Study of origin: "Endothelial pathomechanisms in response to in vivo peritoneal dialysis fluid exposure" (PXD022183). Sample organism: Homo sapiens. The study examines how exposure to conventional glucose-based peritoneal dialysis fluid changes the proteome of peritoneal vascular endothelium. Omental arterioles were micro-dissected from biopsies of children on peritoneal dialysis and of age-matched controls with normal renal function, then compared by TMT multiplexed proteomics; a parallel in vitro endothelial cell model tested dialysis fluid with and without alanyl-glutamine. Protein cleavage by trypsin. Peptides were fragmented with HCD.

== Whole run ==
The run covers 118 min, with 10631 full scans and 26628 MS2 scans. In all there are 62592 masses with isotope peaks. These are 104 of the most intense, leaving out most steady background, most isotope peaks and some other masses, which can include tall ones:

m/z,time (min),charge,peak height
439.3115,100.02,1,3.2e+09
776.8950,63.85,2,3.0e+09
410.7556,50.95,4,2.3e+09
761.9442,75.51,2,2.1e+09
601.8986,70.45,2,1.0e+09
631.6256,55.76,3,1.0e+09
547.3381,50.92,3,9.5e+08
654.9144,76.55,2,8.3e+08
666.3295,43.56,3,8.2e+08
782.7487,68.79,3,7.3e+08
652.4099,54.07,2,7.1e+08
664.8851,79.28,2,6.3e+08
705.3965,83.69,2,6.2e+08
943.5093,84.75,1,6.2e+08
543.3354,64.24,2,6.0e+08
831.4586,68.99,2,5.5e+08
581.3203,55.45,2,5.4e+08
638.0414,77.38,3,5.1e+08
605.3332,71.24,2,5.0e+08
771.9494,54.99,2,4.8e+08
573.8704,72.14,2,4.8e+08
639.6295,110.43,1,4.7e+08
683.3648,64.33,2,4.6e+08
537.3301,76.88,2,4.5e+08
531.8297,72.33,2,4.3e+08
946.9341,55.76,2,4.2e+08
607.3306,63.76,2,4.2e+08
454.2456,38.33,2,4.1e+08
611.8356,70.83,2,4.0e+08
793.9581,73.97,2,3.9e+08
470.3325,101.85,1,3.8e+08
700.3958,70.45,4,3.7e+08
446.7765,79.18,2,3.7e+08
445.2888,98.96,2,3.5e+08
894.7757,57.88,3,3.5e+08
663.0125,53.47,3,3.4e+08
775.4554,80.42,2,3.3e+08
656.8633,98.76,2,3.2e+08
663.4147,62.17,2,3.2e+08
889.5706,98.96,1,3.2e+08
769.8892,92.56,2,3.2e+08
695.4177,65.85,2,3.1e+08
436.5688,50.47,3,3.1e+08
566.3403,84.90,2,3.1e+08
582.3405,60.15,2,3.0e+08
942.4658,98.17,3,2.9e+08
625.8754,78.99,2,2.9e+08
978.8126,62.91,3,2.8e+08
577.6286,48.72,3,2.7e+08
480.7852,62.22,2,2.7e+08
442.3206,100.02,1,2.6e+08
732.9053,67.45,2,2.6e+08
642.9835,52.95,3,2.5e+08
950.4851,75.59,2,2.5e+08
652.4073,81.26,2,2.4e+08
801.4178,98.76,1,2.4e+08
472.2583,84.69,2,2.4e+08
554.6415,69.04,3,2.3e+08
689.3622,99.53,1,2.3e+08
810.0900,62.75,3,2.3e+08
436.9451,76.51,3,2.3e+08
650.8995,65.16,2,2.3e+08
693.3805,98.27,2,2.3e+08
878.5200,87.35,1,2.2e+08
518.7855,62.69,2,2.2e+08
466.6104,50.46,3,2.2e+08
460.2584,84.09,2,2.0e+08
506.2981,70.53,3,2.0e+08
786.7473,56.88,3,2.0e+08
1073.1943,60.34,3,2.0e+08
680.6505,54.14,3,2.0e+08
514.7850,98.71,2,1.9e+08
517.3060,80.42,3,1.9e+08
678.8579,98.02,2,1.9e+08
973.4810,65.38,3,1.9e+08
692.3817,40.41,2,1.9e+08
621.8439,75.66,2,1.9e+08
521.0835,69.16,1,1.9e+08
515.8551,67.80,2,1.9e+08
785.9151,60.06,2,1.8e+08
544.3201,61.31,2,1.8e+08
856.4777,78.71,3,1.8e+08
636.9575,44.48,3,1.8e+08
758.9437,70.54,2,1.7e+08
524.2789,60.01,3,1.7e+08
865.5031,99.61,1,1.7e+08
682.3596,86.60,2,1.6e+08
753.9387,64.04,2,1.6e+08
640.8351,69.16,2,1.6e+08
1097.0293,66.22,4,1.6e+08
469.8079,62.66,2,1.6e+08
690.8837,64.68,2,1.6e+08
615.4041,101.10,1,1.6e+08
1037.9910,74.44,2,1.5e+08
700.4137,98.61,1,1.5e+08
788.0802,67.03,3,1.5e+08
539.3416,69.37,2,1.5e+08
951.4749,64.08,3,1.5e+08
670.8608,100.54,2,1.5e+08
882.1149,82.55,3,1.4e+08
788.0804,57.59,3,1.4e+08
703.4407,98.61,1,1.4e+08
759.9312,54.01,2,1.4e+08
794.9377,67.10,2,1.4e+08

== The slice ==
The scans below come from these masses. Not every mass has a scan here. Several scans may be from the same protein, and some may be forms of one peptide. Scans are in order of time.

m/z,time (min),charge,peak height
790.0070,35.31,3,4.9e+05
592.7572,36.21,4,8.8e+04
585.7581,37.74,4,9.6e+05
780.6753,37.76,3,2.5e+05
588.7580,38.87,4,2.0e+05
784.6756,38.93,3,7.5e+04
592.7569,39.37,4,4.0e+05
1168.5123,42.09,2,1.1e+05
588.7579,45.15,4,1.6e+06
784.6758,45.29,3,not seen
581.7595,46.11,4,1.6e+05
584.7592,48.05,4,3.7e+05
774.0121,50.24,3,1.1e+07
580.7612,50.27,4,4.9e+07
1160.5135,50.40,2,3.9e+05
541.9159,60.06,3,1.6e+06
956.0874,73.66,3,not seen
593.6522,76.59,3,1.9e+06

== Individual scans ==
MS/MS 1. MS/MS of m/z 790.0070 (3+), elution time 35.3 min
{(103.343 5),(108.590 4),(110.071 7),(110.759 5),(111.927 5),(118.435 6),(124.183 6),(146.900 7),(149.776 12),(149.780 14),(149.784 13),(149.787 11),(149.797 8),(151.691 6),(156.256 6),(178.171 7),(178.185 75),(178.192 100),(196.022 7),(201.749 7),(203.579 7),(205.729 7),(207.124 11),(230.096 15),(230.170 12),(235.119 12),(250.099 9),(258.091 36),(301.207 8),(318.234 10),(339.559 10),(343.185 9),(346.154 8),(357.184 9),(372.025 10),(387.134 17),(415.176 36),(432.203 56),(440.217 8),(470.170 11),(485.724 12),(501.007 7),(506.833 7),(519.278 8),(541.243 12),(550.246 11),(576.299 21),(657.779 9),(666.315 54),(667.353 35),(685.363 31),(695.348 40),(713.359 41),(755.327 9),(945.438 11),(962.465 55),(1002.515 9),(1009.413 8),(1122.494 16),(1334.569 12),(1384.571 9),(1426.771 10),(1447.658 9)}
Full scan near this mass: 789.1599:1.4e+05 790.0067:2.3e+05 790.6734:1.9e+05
Annotated peaks:
110.071 → H immonium
230.170 → cleaved tag
301.207 → b1
357.184 → b4++
387.134 → int PC(+57.02)E
415.176 → y3-NH3
432.203 → y3
485.724 → b6++
519.278 → b2
541.243 → b7-H2O++
550.246 → b7++
576.299 → b3
666.315 → y5
685.363 → a4
695.348 → b4-H2O
713.359 → b4
945.438 → y8-NH3
962.465 → y8
1122.494 → y9
1334.569 → y11-CH4SO
Call: (+229.16)-AW(+31.99)GHPC(+57.02)EM(+15.99)C(+57.02)PAQPHPC(+57.02)R
Posterior probability: 0.90
Alternatives: none found
Protein: Fibrillin-1 (FBN1, P35555)

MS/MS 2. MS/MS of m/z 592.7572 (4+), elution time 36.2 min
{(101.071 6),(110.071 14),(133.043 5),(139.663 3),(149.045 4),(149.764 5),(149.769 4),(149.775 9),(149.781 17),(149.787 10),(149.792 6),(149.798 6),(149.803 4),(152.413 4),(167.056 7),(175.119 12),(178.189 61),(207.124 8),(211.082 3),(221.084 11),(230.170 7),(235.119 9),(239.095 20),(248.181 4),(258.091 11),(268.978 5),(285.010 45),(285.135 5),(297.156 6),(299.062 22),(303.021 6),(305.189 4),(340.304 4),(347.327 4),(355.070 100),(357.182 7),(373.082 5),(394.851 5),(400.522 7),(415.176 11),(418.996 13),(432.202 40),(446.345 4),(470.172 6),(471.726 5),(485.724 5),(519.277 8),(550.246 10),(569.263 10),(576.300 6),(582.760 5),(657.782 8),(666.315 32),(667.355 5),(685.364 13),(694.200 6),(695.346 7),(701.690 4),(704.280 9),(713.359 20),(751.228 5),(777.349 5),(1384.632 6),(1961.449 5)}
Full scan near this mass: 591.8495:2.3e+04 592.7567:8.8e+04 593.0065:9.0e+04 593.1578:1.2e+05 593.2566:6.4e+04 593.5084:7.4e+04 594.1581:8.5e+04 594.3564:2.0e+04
Same neutral mass as scan 1, in a different charge state. Shared peaks include that scan's b2, b3, b4, b4++, b6++, b7++, y3 and y5.
Annotated peaks:
101.071 → Q immonium
110.071 → H immonium
133.043 → C(cam) immonium
175.119 → y1
230.170 → cleaved tag
285.135 → y4++
297.156 → int PAQ
357.182 → b4++
415.176 → y3-NH3
432.202 → y3
485.724 → b6++
519.277 → b2
550.246 → b7++
569.263 → y4
576.300 → b3
666.315 → y5
685.364 → a4
694.200 → int PC(+57.02)EM(+15.99)C(+57.02)
695.346 → b4-H2O
713.359 → b4
777.349 → y6-NH3
Call: (+229.16)-AW(+31.99)GHPC(+57.02)EM(+15.99)C(+57.02)PAQPHPC(+57.02)R
Posterior probability: 0.75
Alternatives: (+229.16)-AW(+31.99)GHPC(+57.02)EMC(+57.02)P(+15.99)AQPHPC(+57.02)R (0.10)
Protein: Fibrillin-1 (FBN1, P35555)

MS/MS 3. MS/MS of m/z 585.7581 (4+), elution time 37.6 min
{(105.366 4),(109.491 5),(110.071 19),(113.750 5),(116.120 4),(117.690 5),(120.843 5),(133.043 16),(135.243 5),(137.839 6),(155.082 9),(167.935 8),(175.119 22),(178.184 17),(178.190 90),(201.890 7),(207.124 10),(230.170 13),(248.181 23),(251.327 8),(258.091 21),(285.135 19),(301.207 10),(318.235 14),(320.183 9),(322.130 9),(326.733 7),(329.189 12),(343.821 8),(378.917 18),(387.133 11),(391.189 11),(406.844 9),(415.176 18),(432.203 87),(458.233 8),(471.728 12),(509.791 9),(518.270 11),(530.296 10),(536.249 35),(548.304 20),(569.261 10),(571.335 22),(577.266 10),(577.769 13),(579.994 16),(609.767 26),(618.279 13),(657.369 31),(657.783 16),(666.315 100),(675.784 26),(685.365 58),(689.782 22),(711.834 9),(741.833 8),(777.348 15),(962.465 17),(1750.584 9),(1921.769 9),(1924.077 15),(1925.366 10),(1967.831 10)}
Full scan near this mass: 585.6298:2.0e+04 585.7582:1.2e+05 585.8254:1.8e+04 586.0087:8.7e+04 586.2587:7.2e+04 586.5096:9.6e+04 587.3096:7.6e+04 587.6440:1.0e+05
Compared with scan 1, this peptide measures about 28.00 Da lighter. Shared peaks include that scan's b1, y3, y5 and y8. Moved by the same mass, divided by the ion's charge: scan 1's b3 to 548.304, b4 to 685.365, b6++ to 471.728, b7++ to 536.249.
Annotated peaks:
110.071 → H immonium
133.043 → C(cam) immonium
175.119 → y1
230.170 → cleaved tag
258.091 → int PC(+57.02)
285.135 → y4++
301.207 → b1
387.133 → int PC(+57.02)E
415.176 → y3-NH3
432.203 → y3
471.728 → b6++
530.296 → b3-H2O
536.249 → b7++
548.304 → b3
569.261 → y4
609.767 → b8++
657.369 → a4
666.315 → y5
685.365 → b4
689.782 → b9++
777.348 → y6-NH3
962.465 → y8
Call: (+229.16)-AW(+3.99)GHPC(+57.02)EM(+15.99)C(+57.02)PAQPHPC(+57.02)R
Posterior probability: 0.90
Alternatives: none found
Protein: Fibrillin-1 (FBN1, P35555)

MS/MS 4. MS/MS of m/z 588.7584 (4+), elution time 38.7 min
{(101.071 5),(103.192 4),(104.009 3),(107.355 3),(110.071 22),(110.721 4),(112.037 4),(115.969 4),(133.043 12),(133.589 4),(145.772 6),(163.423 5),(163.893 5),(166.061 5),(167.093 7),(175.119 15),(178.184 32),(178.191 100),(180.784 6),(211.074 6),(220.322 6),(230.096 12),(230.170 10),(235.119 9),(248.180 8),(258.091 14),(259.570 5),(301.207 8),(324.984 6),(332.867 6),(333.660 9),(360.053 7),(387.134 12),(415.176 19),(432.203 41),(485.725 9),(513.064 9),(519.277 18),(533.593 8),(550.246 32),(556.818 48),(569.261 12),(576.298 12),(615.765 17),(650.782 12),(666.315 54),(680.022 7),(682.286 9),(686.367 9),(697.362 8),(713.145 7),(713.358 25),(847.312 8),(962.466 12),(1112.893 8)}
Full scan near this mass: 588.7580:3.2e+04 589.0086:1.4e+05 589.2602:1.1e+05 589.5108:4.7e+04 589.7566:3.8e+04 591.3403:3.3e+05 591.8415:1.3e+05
Relative to scan 1, this peptide measures about 15.99 Da lighter. The peaks in common include scan 1's b2, b3, b4, b6++, b7++, y3, y5 and y8.
Annotated peaks:
101.071 → Q immonium
110.071 → H immonium
133.043 → C(cam) immonium
175.119 → y1
230.096 → int PC(+57.02)-CO
230.170 → cleaved tag
235.119 → int HP
258.091 → int PC(+57.02)
301.207 → b1
333.660 → y5++
387.134 → int PC(+57.02)E
415.176 → y3-NH3
432.203 → y3
485.725 → b6++
519.277 → b2
550.246 → b7++
569.261 → y4
576.298 → b3
615.765 → b8++
666.315 → y5
713.358 → b4
962.466 → y8
Call: (+229.16)-AW(+31.99)GHPC(+57.02)EMC(+57.02)PAQPHPC(+57.02)R
Posterior probability: 0.90
Alternatives: none found
Protein: Fibrillin-1 (FBN1, P35555)

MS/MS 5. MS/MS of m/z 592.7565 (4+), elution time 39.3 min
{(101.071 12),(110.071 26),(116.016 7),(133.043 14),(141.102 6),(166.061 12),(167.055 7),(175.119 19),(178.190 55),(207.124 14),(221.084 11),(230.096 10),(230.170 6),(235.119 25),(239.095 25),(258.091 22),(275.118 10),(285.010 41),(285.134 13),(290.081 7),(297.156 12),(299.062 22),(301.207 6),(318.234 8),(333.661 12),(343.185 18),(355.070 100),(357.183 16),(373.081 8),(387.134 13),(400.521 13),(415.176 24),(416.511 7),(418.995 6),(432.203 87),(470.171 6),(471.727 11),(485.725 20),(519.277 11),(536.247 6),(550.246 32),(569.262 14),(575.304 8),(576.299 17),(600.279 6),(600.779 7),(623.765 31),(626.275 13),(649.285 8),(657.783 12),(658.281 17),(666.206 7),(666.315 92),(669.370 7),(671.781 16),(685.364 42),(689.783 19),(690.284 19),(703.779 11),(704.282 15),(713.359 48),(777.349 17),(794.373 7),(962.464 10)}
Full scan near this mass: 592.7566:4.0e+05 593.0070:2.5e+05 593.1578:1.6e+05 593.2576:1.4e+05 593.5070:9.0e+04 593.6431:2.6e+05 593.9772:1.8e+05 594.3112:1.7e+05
The same neutral mass as scan 1, in a different charge state, but 4 min later. Shared peaks include that scan's b3, b4, b4++, b6++, b7++, y3, y5 and y8.
Annotated peaks:
101.071 → Q immonium
110.071 → H immonium
133.043 → C(cam) immonium
175.119 → y1
207.124 → int HP-CO
230.096 → int PC(+57.02)-CO
230.170 → cleaved tag
235.119 → int HP
258.091 → int PC(+57.02)
285.134 → y4++
290.081 → int C(+57.02)E
297.156 → int PAQ
301.207 → b1
333.661 → y5++
357.183 → b4++
387.134 → int PC(+57.02)E
415.176 → y3-NH3
432.203 → y3
485.725 → b6++
519.277 → b2
550.246 → b7++
569.262 → y4
576.299 → b3
623.765 → b8++
649.285 → y5-NH3
666.315 → y5
685.364 → a4
703.779 → b9++
704.282 → b9++ isotope
713.359 → b4
777.349 → y6-NH3
794.373 → y6
962.464 → y8
Call: (+229.16)-AW(+31.99)GHPC(+57.02)EM(+15.99)C(+57.02)PAQPHPC(+57.02)R
Posterior probability: 0.90
Alternatives: none found
Protein: Fibrillin-1 (FBN1, P35555)

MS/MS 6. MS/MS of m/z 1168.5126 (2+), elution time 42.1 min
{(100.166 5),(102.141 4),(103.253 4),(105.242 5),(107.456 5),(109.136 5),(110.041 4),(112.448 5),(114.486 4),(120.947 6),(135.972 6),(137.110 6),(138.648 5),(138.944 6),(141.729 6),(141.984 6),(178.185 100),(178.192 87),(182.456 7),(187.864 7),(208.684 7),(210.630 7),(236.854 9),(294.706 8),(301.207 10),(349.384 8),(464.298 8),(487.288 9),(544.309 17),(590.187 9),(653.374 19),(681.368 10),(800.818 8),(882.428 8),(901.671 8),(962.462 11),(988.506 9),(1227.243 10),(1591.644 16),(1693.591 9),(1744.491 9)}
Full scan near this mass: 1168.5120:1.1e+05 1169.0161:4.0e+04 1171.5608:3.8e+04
Against scan 3, the neutral mass is about 3.99 Da lighter. The peaks in common include scan 3's b1 and y8. Moved by the same mass: that scan's b3 to 544.309, b4 to 681.368.
Annotated peaks:
301.207 → b1
487.288 → b2
544.309 → b3
653.374 → a4
681.368 → b4
962.462 → y8
Call: (+229.16)-AWGHPC(+57.02)EM(+15.99)C(+57.02)PAQPHPC(+57.02)R
Posterior probability: 0.90
Alternatives: none found
Protein: Fibrillin-1 (FBN1, P35555)

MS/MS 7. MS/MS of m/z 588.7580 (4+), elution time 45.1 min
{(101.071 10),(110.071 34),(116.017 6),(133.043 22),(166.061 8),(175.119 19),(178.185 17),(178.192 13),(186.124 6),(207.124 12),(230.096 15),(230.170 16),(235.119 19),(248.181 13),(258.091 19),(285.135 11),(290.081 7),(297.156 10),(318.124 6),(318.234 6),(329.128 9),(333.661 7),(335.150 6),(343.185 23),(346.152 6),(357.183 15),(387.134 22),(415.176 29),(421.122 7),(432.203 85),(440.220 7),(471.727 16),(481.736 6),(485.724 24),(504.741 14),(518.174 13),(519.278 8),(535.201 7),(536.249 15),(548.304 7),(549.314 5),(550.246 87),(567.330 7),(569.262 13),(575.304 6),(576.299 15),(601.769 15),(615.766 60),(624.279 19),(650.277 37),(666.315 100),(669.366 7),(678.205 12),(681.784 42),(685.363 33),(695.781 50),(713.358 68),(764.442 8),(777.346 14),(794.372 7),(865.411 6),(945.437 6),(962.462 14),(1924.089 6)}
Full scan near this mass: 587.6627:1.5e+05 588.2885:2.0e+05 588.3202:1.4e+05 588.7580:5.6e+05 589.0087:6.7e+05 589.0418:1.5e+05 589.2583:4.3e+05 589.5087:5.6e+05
The same precursor as scan 4, but 6 min later. The peaks in common include that scan's b7++, b8++, y1, y3, y4, y5, y5++ and y8.
Annotated peaks:
101.071 → Q immonium
110.071 → H immonium
133.043 → C(cam) immonium
175.119 → y1
207.124 → int HP-CO
230.096 → int PC(+57.02)-CO
230.170 → cleaved tag
235.119 → int HP
258.091 → int PC(+57.02)
285.135 → y4++
290.081 → int C(+57.02)E
297.156 → int PAQ
318.124 → y2-NH3
329.128 → int C(+57.02)PA
333.661 → y5++
335.150 → y2
357.183 → b4++
387.134 → int PC(+57.02)E
415.176 → y3-NH3
421.122 → int C(+57.02)EM
432.203 → y3
481.736 → y8++
485.724 → b6++
518.174 → int PC(+57.02)EM
519.278 → b2
548.304 → a3
550.246 → b7++
569.262 → y4
576.299 → b3
615.766 → b8++
666.315 → y5
678.205 → int PC(+57.02)EMC(+57.02)
685.363 → a4
695.781 → b9++
713.358 → b4
777.346 → y6-NH3
794.372 → y6
865.411 → y7
945.437 → y8-NH3
962.462 → y8
Call: (+229.16)-AW(+31.99)GHPC(+57.02)EMC(+57.02)PAQPHPC(+57.02)R
Posterior probability: 0.90
Alternatives: none found
Protein: Fibrillin-1 (FBN1, P35555)

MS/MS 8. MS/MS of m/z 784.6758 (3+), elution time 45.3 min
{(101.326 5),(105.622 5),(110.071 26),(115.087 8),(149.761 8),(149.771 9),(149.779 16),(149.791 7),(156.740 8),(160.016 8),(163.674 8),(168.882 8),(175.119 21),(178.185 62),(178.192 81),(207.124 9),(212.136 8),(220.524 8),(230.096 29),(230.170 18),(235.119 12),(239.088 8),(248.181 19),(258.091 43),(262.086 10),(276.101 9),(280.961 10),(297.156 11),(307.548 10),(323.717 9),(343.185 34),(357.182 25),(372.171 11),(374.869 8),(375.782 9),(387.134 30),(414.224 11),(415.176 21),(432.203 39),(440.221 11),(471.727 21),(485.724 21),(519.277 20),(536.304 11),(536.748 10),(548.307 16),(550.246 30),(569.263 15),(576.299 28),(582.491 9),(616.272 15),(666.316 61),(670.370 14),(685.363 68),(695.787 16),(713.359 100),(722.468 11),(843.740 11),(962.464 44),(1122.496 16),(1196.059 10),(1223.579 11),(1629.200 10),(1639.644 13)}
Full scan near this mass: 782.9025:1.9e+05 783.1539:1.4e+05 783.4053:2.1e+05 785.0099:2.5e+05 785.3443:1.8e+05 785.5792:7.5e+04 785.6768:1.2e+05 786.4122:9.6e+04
Same neutral mass as scan 4, in a different charge state, but 7 min later. Shared peaks include that scan's b4, b6++, b7++, y1, y3, y4, y5 and y8.
Annotated peaks:
110.071 → H immonium
175.119 → y1
207.124 → int HP-CO
230.096 → int PC(+57.02)-CO
230.170 → cleaved tag
235.119 → int HP
258.091 → int PC(+57.02)
297.156 → int PAQ
357.182 → b4++
387.134 → int PC(+57.02)E
415.176 → y3-NH3
432.203 → y3
485.724 → b6++
519.277 → b2
548.307 → a3
550.246 → b7++
569.263 → y4
576.299 → b3
666.316 → y5
685.363 → a4
695.787 → b9++
713.359 → b4
962.464 → y8
1122.496 → y9
Call: (+229.16)-AW(+31.99)GHPC(+57.02)EMC(+57.02)PAQPHPC(+57.02)R
Posterior probability: 0.90
Alternatives: none found
Protein: Fibrillin-1 (FBN1, P35555)

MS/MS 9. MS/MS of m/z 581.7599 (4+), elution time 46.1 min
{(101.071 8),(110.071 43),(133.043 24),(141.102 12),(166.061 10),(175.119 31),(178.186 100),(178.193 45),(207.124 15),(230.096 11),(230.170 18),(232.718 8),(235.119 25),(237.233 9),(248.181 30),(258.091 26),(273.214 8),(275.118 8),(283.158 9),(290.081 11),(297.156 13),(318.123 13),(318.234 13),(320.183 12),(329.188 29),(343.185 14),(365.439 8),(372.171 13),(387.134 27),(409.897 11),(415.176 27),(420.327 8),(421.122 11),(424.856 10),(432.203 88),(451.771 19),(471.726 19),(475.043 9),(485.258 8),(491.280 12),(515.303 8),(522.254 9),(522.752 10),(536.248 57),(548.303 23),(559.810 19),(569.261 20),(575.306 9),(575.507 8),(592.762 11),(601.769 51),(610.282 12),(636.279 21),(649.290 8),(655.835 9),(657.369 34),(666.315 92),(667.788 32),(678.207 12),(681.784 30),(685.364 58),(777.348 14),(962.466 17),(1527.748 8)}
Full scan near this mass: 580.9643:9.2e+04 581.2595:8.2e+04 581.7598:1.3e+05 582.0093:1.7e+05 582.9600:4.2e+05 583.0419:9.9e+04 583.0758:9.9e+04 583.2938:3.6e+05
Compared with scan 3, the neutral mass is about 15.99 Da lighter. Shared peaks include scan 3's b4, b6++, b7++, y1, y3, y4, y5 and y8. Shifted by that mass, divided by the ion's charge: that scan's b8++ to 601.769, b9++ to 681.784.
Annotated peaks:
101.071 → Q immonium
110.071 → H immonium
133.043 → C(cam) immonium
175.119 → y1
207.124 → int HP-CO
230.096 → int PC(+57.02)-CO
230.170 → cleaved tag
235.119 → int HP
258.091 → int PC(+57.02)
273.214 → a1
290.081 → int C(+57.02)E
297.156 → int PAQ
318.123 → y2-NH3
343.185 → b4++
387.134 → int PC(+57.02)E
415.176 → y3-NH3
421.122 → int C(+57.02)EM
432.203 → y3
471.726 → b6++
491.280 → b2
536.248 → b7++
548.303 → b3
569.261 → y4
592.762 → b8-H2O++
601.769 → b8++
649.290 → y5-NH3
657.369 → a4
666.315 → y5
678.207 → int PC(+57.02)EMC(+57.02)
681.784 → b9++
685.364 → b4
777.348 → y6-NH3
962.466 → y8
Call: (+229.16)-AW(+3.99)GHPC(+57.02)EMC(+57.02)PAQPHPC(+57.02)R
Posterior probability: 0.90
Alternatives: none found
Protein: Fibrillin-1 (FBN1, P35555)

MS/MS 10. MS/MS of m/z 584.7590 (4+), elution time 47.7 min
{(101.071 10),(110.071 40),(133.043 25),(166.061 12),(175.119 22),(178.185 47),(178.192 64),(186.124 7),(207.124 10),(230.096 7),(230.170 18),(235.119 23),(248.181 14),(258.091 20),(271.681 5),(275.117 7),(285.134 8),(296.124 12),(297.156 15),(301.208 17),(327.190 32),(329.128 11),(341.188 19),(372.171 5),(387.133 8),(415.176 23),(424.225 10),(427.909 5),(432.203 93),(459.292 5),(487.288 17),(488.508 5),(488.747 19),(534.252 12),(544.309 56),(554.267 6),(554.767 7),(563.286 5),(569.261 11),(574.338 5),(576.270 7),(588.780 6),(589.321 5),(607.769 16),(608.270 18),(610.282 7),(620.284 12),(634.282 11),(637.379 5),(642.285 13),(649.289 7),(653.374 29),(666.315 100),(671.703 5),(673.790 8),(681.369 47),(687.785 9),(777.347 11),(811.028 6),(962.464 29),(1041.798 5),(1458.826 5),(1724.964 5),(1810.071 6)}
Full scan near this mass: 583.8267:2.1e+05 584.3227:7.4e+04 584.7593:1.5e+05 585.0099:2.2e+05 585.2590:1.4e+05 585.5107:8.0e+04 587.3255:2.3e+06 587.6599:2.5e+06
Same neutral mass as scan 6, at another charge, but 6 min later. The peaks in common include that scan's b1, b2, b3, b4 and y8.
Annotated peaks:
101.071 → Q immonium
110.071 → H immonium
133.043 → C(cam) immonium
175.119 → y1
207.124 → int HP-CO
230.096 → int PC(+57.02)-CO
230.170 → cleaved tag
235.119 → int HP
258.091 → int PC(+57.02)
285.134 → y4++
297.156 → int PAQ
301.208 → b1
329.128 → int C(+57.02)PA
341.188 → b4++
387.133 → int PC(+57.02)E
415.176 → y3-NH3
432.203 → y3
459.292 → a2
487.288 → b2
534.252 → b7++
544.309 → b3
569.261 → y4
607.769 → b8++
608.270 → b8++ isotope
649.289 → y5-NH3
653.374 → a4
666.315 → y5
681.369 → b4
687.785 → b9++
777.347 → y6-NH3
962.464 → y8
Call: (+229.16)-AWGHPC(+57.02)EM(+15.99)C(+57.02)PAQPHPC(+57.02)R
Posterior probability: 0.99
Alternatives: none found
Protein: Fibrillin-1 (FBN1, P35555)

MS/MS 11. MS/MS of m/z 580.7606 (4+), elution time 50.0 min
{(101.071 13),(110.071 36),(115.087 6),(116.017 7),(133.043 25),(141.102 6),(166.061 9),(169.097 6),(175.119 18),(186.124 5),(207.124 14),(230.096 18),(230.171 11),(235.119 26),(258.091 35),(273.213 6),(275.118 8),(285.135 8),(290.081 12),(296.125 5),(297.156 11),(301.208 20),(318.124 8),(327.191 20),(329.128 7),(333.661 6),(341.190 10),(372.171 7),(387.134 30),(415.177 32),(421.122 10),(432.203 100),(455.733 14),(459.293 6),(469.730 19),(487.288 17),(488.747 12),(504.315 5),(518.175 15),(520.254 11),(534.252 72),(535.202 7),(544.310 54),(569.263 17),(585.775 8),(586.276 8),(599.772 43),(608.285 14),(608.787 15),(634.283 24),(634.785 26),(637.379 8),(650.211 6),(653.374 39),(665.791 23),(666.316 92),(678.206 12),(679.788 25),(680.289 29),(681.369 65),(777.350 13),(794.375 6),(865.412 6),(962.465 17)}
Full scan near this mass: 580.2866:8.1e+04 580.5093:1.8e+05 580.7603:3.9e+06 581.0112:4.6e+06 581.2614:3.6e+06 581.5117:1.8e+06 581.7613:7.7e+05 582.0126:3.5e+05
Against scan 9, the neutral mass is about 4.00 Da lighter. Recurring here: that scan's y1, y3, y4, y5 and y8. Moved by the same mass, divided by the ion's charge: that scan's b2 to 487.288, b3 to 544.310, b4 to 681.369, b4++ to 341.190, b6++ to 469.730.
Annotated peaks:
101.071 → Q immonium
110.071 → H immonium
133.043 → C(cam) immonium
141.102 → int PA-CO
169.097 → int PA
175.119 → y1
207.124 → int HP-CO
230.096 → int PC(+57.02)-CO
230.171 → cleaved tag
235.119 → int HP
258.091 → int PC(+57.02)
273.213 → a1
285.135 → y4++
290.081 → int C(+57.02)E
297.156 → int PAQ
301.208 → b1
318.124 → y2-NH3
329.128 → int C(+57.02)PA
333.661 → y5++
341.190 → b4++
387.134 → int PC(+57.02)E
415.177 → y3-NH3
421.122 → int C(+57.02)EM
432.203 → y3
459.293 → a2
469.730 → b6++
487.288 → b2
518.175 → int PC(+57.02)EM
534.252 → b7++
544.310 → b3
569.263 → y4
599.772 → b8++
653.374 → a4
666.316 → y5
678.206 → int PC(+57.02)EMC(+57.02)
679.788 → b9++
680.289 → b9++ isotope
681.369 → b4
777.350 → y6-NH3
794.375 → y6
865.412 → y7
962.465 → y8
Call: (+229.16)-AWGHPC(+57.02)EMC(+57.02)PAQPHPC(+57.02)R
Posterior probability: 0.99
Alternatives: none found
Protein: Fibrillin-1 (FBN1, P35555)

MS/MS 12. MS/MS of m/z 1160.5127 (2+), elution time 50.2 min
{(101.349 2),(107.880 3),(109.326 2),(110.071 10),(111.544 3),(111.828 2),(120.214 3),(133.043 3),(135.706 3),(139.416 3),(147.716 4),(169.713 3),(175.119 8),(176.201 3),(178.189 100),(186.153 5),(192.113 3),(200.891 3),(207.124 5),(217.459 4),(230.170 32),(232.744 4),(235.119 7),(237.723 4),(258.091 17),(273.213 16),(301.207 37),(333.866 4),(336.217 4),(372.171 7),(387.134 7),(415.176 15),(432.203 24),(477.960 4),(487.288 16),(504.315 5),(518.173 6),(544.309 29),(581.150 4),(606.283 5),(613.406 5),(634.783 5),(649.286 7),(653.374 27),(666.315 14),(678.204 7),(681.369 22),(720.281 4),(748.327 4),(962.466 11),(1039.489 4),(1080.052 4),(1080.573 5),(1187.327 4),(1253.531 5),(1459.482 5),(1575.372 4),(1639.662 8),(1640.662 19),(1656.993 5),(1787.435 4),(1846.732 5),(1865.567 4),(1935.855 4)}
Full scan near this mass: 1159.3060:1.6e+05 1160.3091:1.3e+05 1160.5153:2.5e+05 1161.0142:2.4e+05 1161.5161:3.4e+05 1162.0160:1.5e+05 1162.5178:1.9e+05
The same neutral mass as scan 11, in a different charge state and at about the same time. The peaks in common include scan 11's b1, b2, b3, b4, y1, y3, y5 and y8.
Annotated peaks:
110.071 → H immonium
133.043 → C(cam) immonium
175.119 → y1
230.170 → cleaved tag
273.213 → a1
301.207 → b1
387.134 → int PC(+57.02)E
415.176 → y3-NH3
432.203 → y3
487.288 → b2
518.173 → int PC(+57.02)EM
544.309 → b3
581.150 → int C(+57.02)EMC(+57.02)
649.286 → y5-NH3
653.374 → a4
666.315 → y5
678.204 → int PC(+57.02)EMC(+57.02)
681.369 → b4
962.466 → y8
1253.531 → y10
1639.662 → y13
Call: (+229.16)-AWGHPC(+57.02)EMC(+57.02)PAQPHPC(+57.02)R
Posterior probability: 0.99
Alternatives: none found
Protein: Fibrillin-1 (FBN1, P35555)

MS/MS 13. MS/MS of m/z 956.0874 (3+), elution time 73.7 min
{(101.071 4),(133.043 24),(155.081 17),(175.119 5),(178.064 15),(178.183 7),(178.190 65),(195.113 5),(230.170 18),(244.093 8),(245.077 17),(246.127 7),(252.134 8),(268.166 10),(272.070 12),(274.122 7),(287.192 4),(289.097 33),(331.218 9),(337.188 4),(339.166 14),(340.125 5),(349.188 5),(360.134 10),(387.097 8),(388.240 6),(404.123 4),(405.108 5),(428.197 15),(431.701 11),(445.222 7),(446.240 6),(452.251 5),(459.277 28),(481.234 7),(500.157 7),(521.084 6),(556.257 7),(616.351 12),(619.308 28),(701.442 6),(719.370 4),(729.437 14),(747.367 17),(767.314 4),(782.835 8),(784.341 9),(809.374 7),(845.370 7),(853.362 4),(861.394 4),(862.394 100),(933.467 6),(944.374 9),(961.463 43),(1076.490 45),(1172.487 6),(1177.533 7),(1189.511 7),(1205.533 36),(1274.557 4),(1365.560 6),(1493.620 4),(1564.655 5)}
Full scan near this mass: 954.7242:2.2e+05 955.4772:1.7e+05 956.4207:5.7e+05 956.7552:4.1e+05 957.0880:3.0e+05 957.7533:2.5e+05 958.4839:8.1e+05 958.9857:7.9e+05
Annotated peaks:
101.071 → Q immonium
133.043 → C(cam) immonium
155.081 → int PG
230.170 → cleaved tag
244.093 → int QD
245.077 → int DE
246.127 → int LC(+57.02)-CO
268.166 → int IPG
274.122 → int LC(+57.02)
289.097 → int C(+57.02)Q
331.218 → b1
360.134 → int AC(+57.02)Q
387.097 → int DEC(+57.02)-H2O
388.240 → b2
404.123 → int C(+57.02)QD
405.108 → int DEC(+57.02)
428.197 → int PGLC(+57.02)
459.277 → b3
556.257 → int PGLC(+57.02)Q
619.308 → b4
719.370 → a5
747.367 → b5
845.370 → b6-NH3
862.394 → b6
933.467 → a7
961.463 → b7
1076.490 → b8
1172.487 → y11-NH3
1177.533 → a9
1189.511 → y11
1205.533 → b9
1365.560 → b10
1493.620 → b11
1564.655 → b12
Call: (+229.16)-TGAC(+57.02)QDVDEC(+57.02)QAIPGLC(+57.02)QGGNC(+57.02)IN
Posterior probability: 0.80
Alternatives: (+229.16)-TGAC(+57.02)QDVDEC(+57.02)QAIPGIC(+57.02)QGGNC(+57.02)IN (0.20)
Protein: Fibrillin-1 (FBN1, P35555) (or a close relative)

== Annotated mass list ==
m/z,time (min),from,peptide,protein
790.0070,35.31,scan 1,(+229.16)-AW(+31.99)GHPC(+57.02)EM(+15.99)C(+57.02)PAQPHPC(+57.02)R,FBN1
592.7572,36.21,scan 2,(+229.16)-AW(+31.99)GHPC(+57.02)EM(+15.99)C(+57.02)PAQPHPC(+57.02)R (site uncertain),FBN1
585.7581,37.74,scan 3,(+229.16)-AW(+3.99)GHPC(+57.02)EM(+15.99)C(+57.02)PAQPHPC(+57.02)R,FBN1
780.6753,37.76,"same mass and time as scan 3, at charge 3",(+229.16)-AW(+3.99)GHPC(+57.02)EM(+15.99)C(+57.02)PAQPHPC(+57.02)R,FBN1
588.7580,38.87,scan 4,(+229.16)-AW(+31.99)GHPC(+57.02)EMC(+57.02)PAQPHPC(+57.02)R,FBN1
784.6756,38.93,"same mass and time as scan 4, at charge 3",(+229.16)-AW(+31.99)GHPC(+57.02)EMC(+57.02)PAQPHPC(+57.02)R,FBN1
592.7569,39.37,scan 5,(+229.16)-AW(+31.99)GHPC(+57.02)EM(+15.99)C(+57.02)PAQPHPC(+57.02)R,FBN1
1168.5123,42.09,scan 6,(+229.16)-AWGHPC(+57.02)EM(+15.99)C(+57.02)PAQPHPC(+57.02)R,FBN1
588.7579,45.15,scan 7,(+229.16)-AW(+31.99)GHPC(+57.02)EMC(+57.02)PAQPHPC(+57.02)R,FBN1
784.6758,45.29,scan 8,(+229.16)-AW(+31.99)GHPC(+57.02)EMC(+57.02)PAQPHPC(+57.02)R,FBN1
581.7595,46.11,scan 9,(+229.16)-AW(+3.99)GHPC(+57.02)EMC(+57.02)PAQPHPC(+57.02)R,FBN1
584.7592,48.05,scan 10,(+229.16)-AWGHPC(+57.02)EM(+15.99)C(+57.02)PAQPHPC(+57.02)R,FBN1
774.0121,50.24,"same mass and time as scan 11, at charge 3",(+229.16)-AWGHPC(+57.02)EMC(+57.02)PAQPHPC(+57.02)R,FBN1
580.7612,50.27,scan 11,(+229.16)-AWGHPC(+57.02)EMC(+57.02)PAQPHPC(+57.02)R,FBN1
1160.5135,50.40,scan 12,(+229.16)-AWGHPC(+57.02)EMC(+57.02)PAQPHPC(+57.02)R,FBN1
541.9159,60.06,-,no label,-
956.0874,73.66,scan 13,(+229.16)-TGAC(+57.02)QDVDEC(+57.02)QAIPGLC(+57.02)QGGNC(+57.02)IN (I or L uncertain),FBN1 (or a close relative)
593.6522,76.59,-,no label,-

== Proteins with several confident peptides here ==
- Scans 1, 2, 3, 4, 5, 6, 7, 8, 9, 10, 11, 12 and 13: 2 peptides of Fibrillin-1 (FBN1, P35555). These scans cover residues 216-232 and 241-264 of its 2871 residues. 1 of the peptides could also come from a close relative.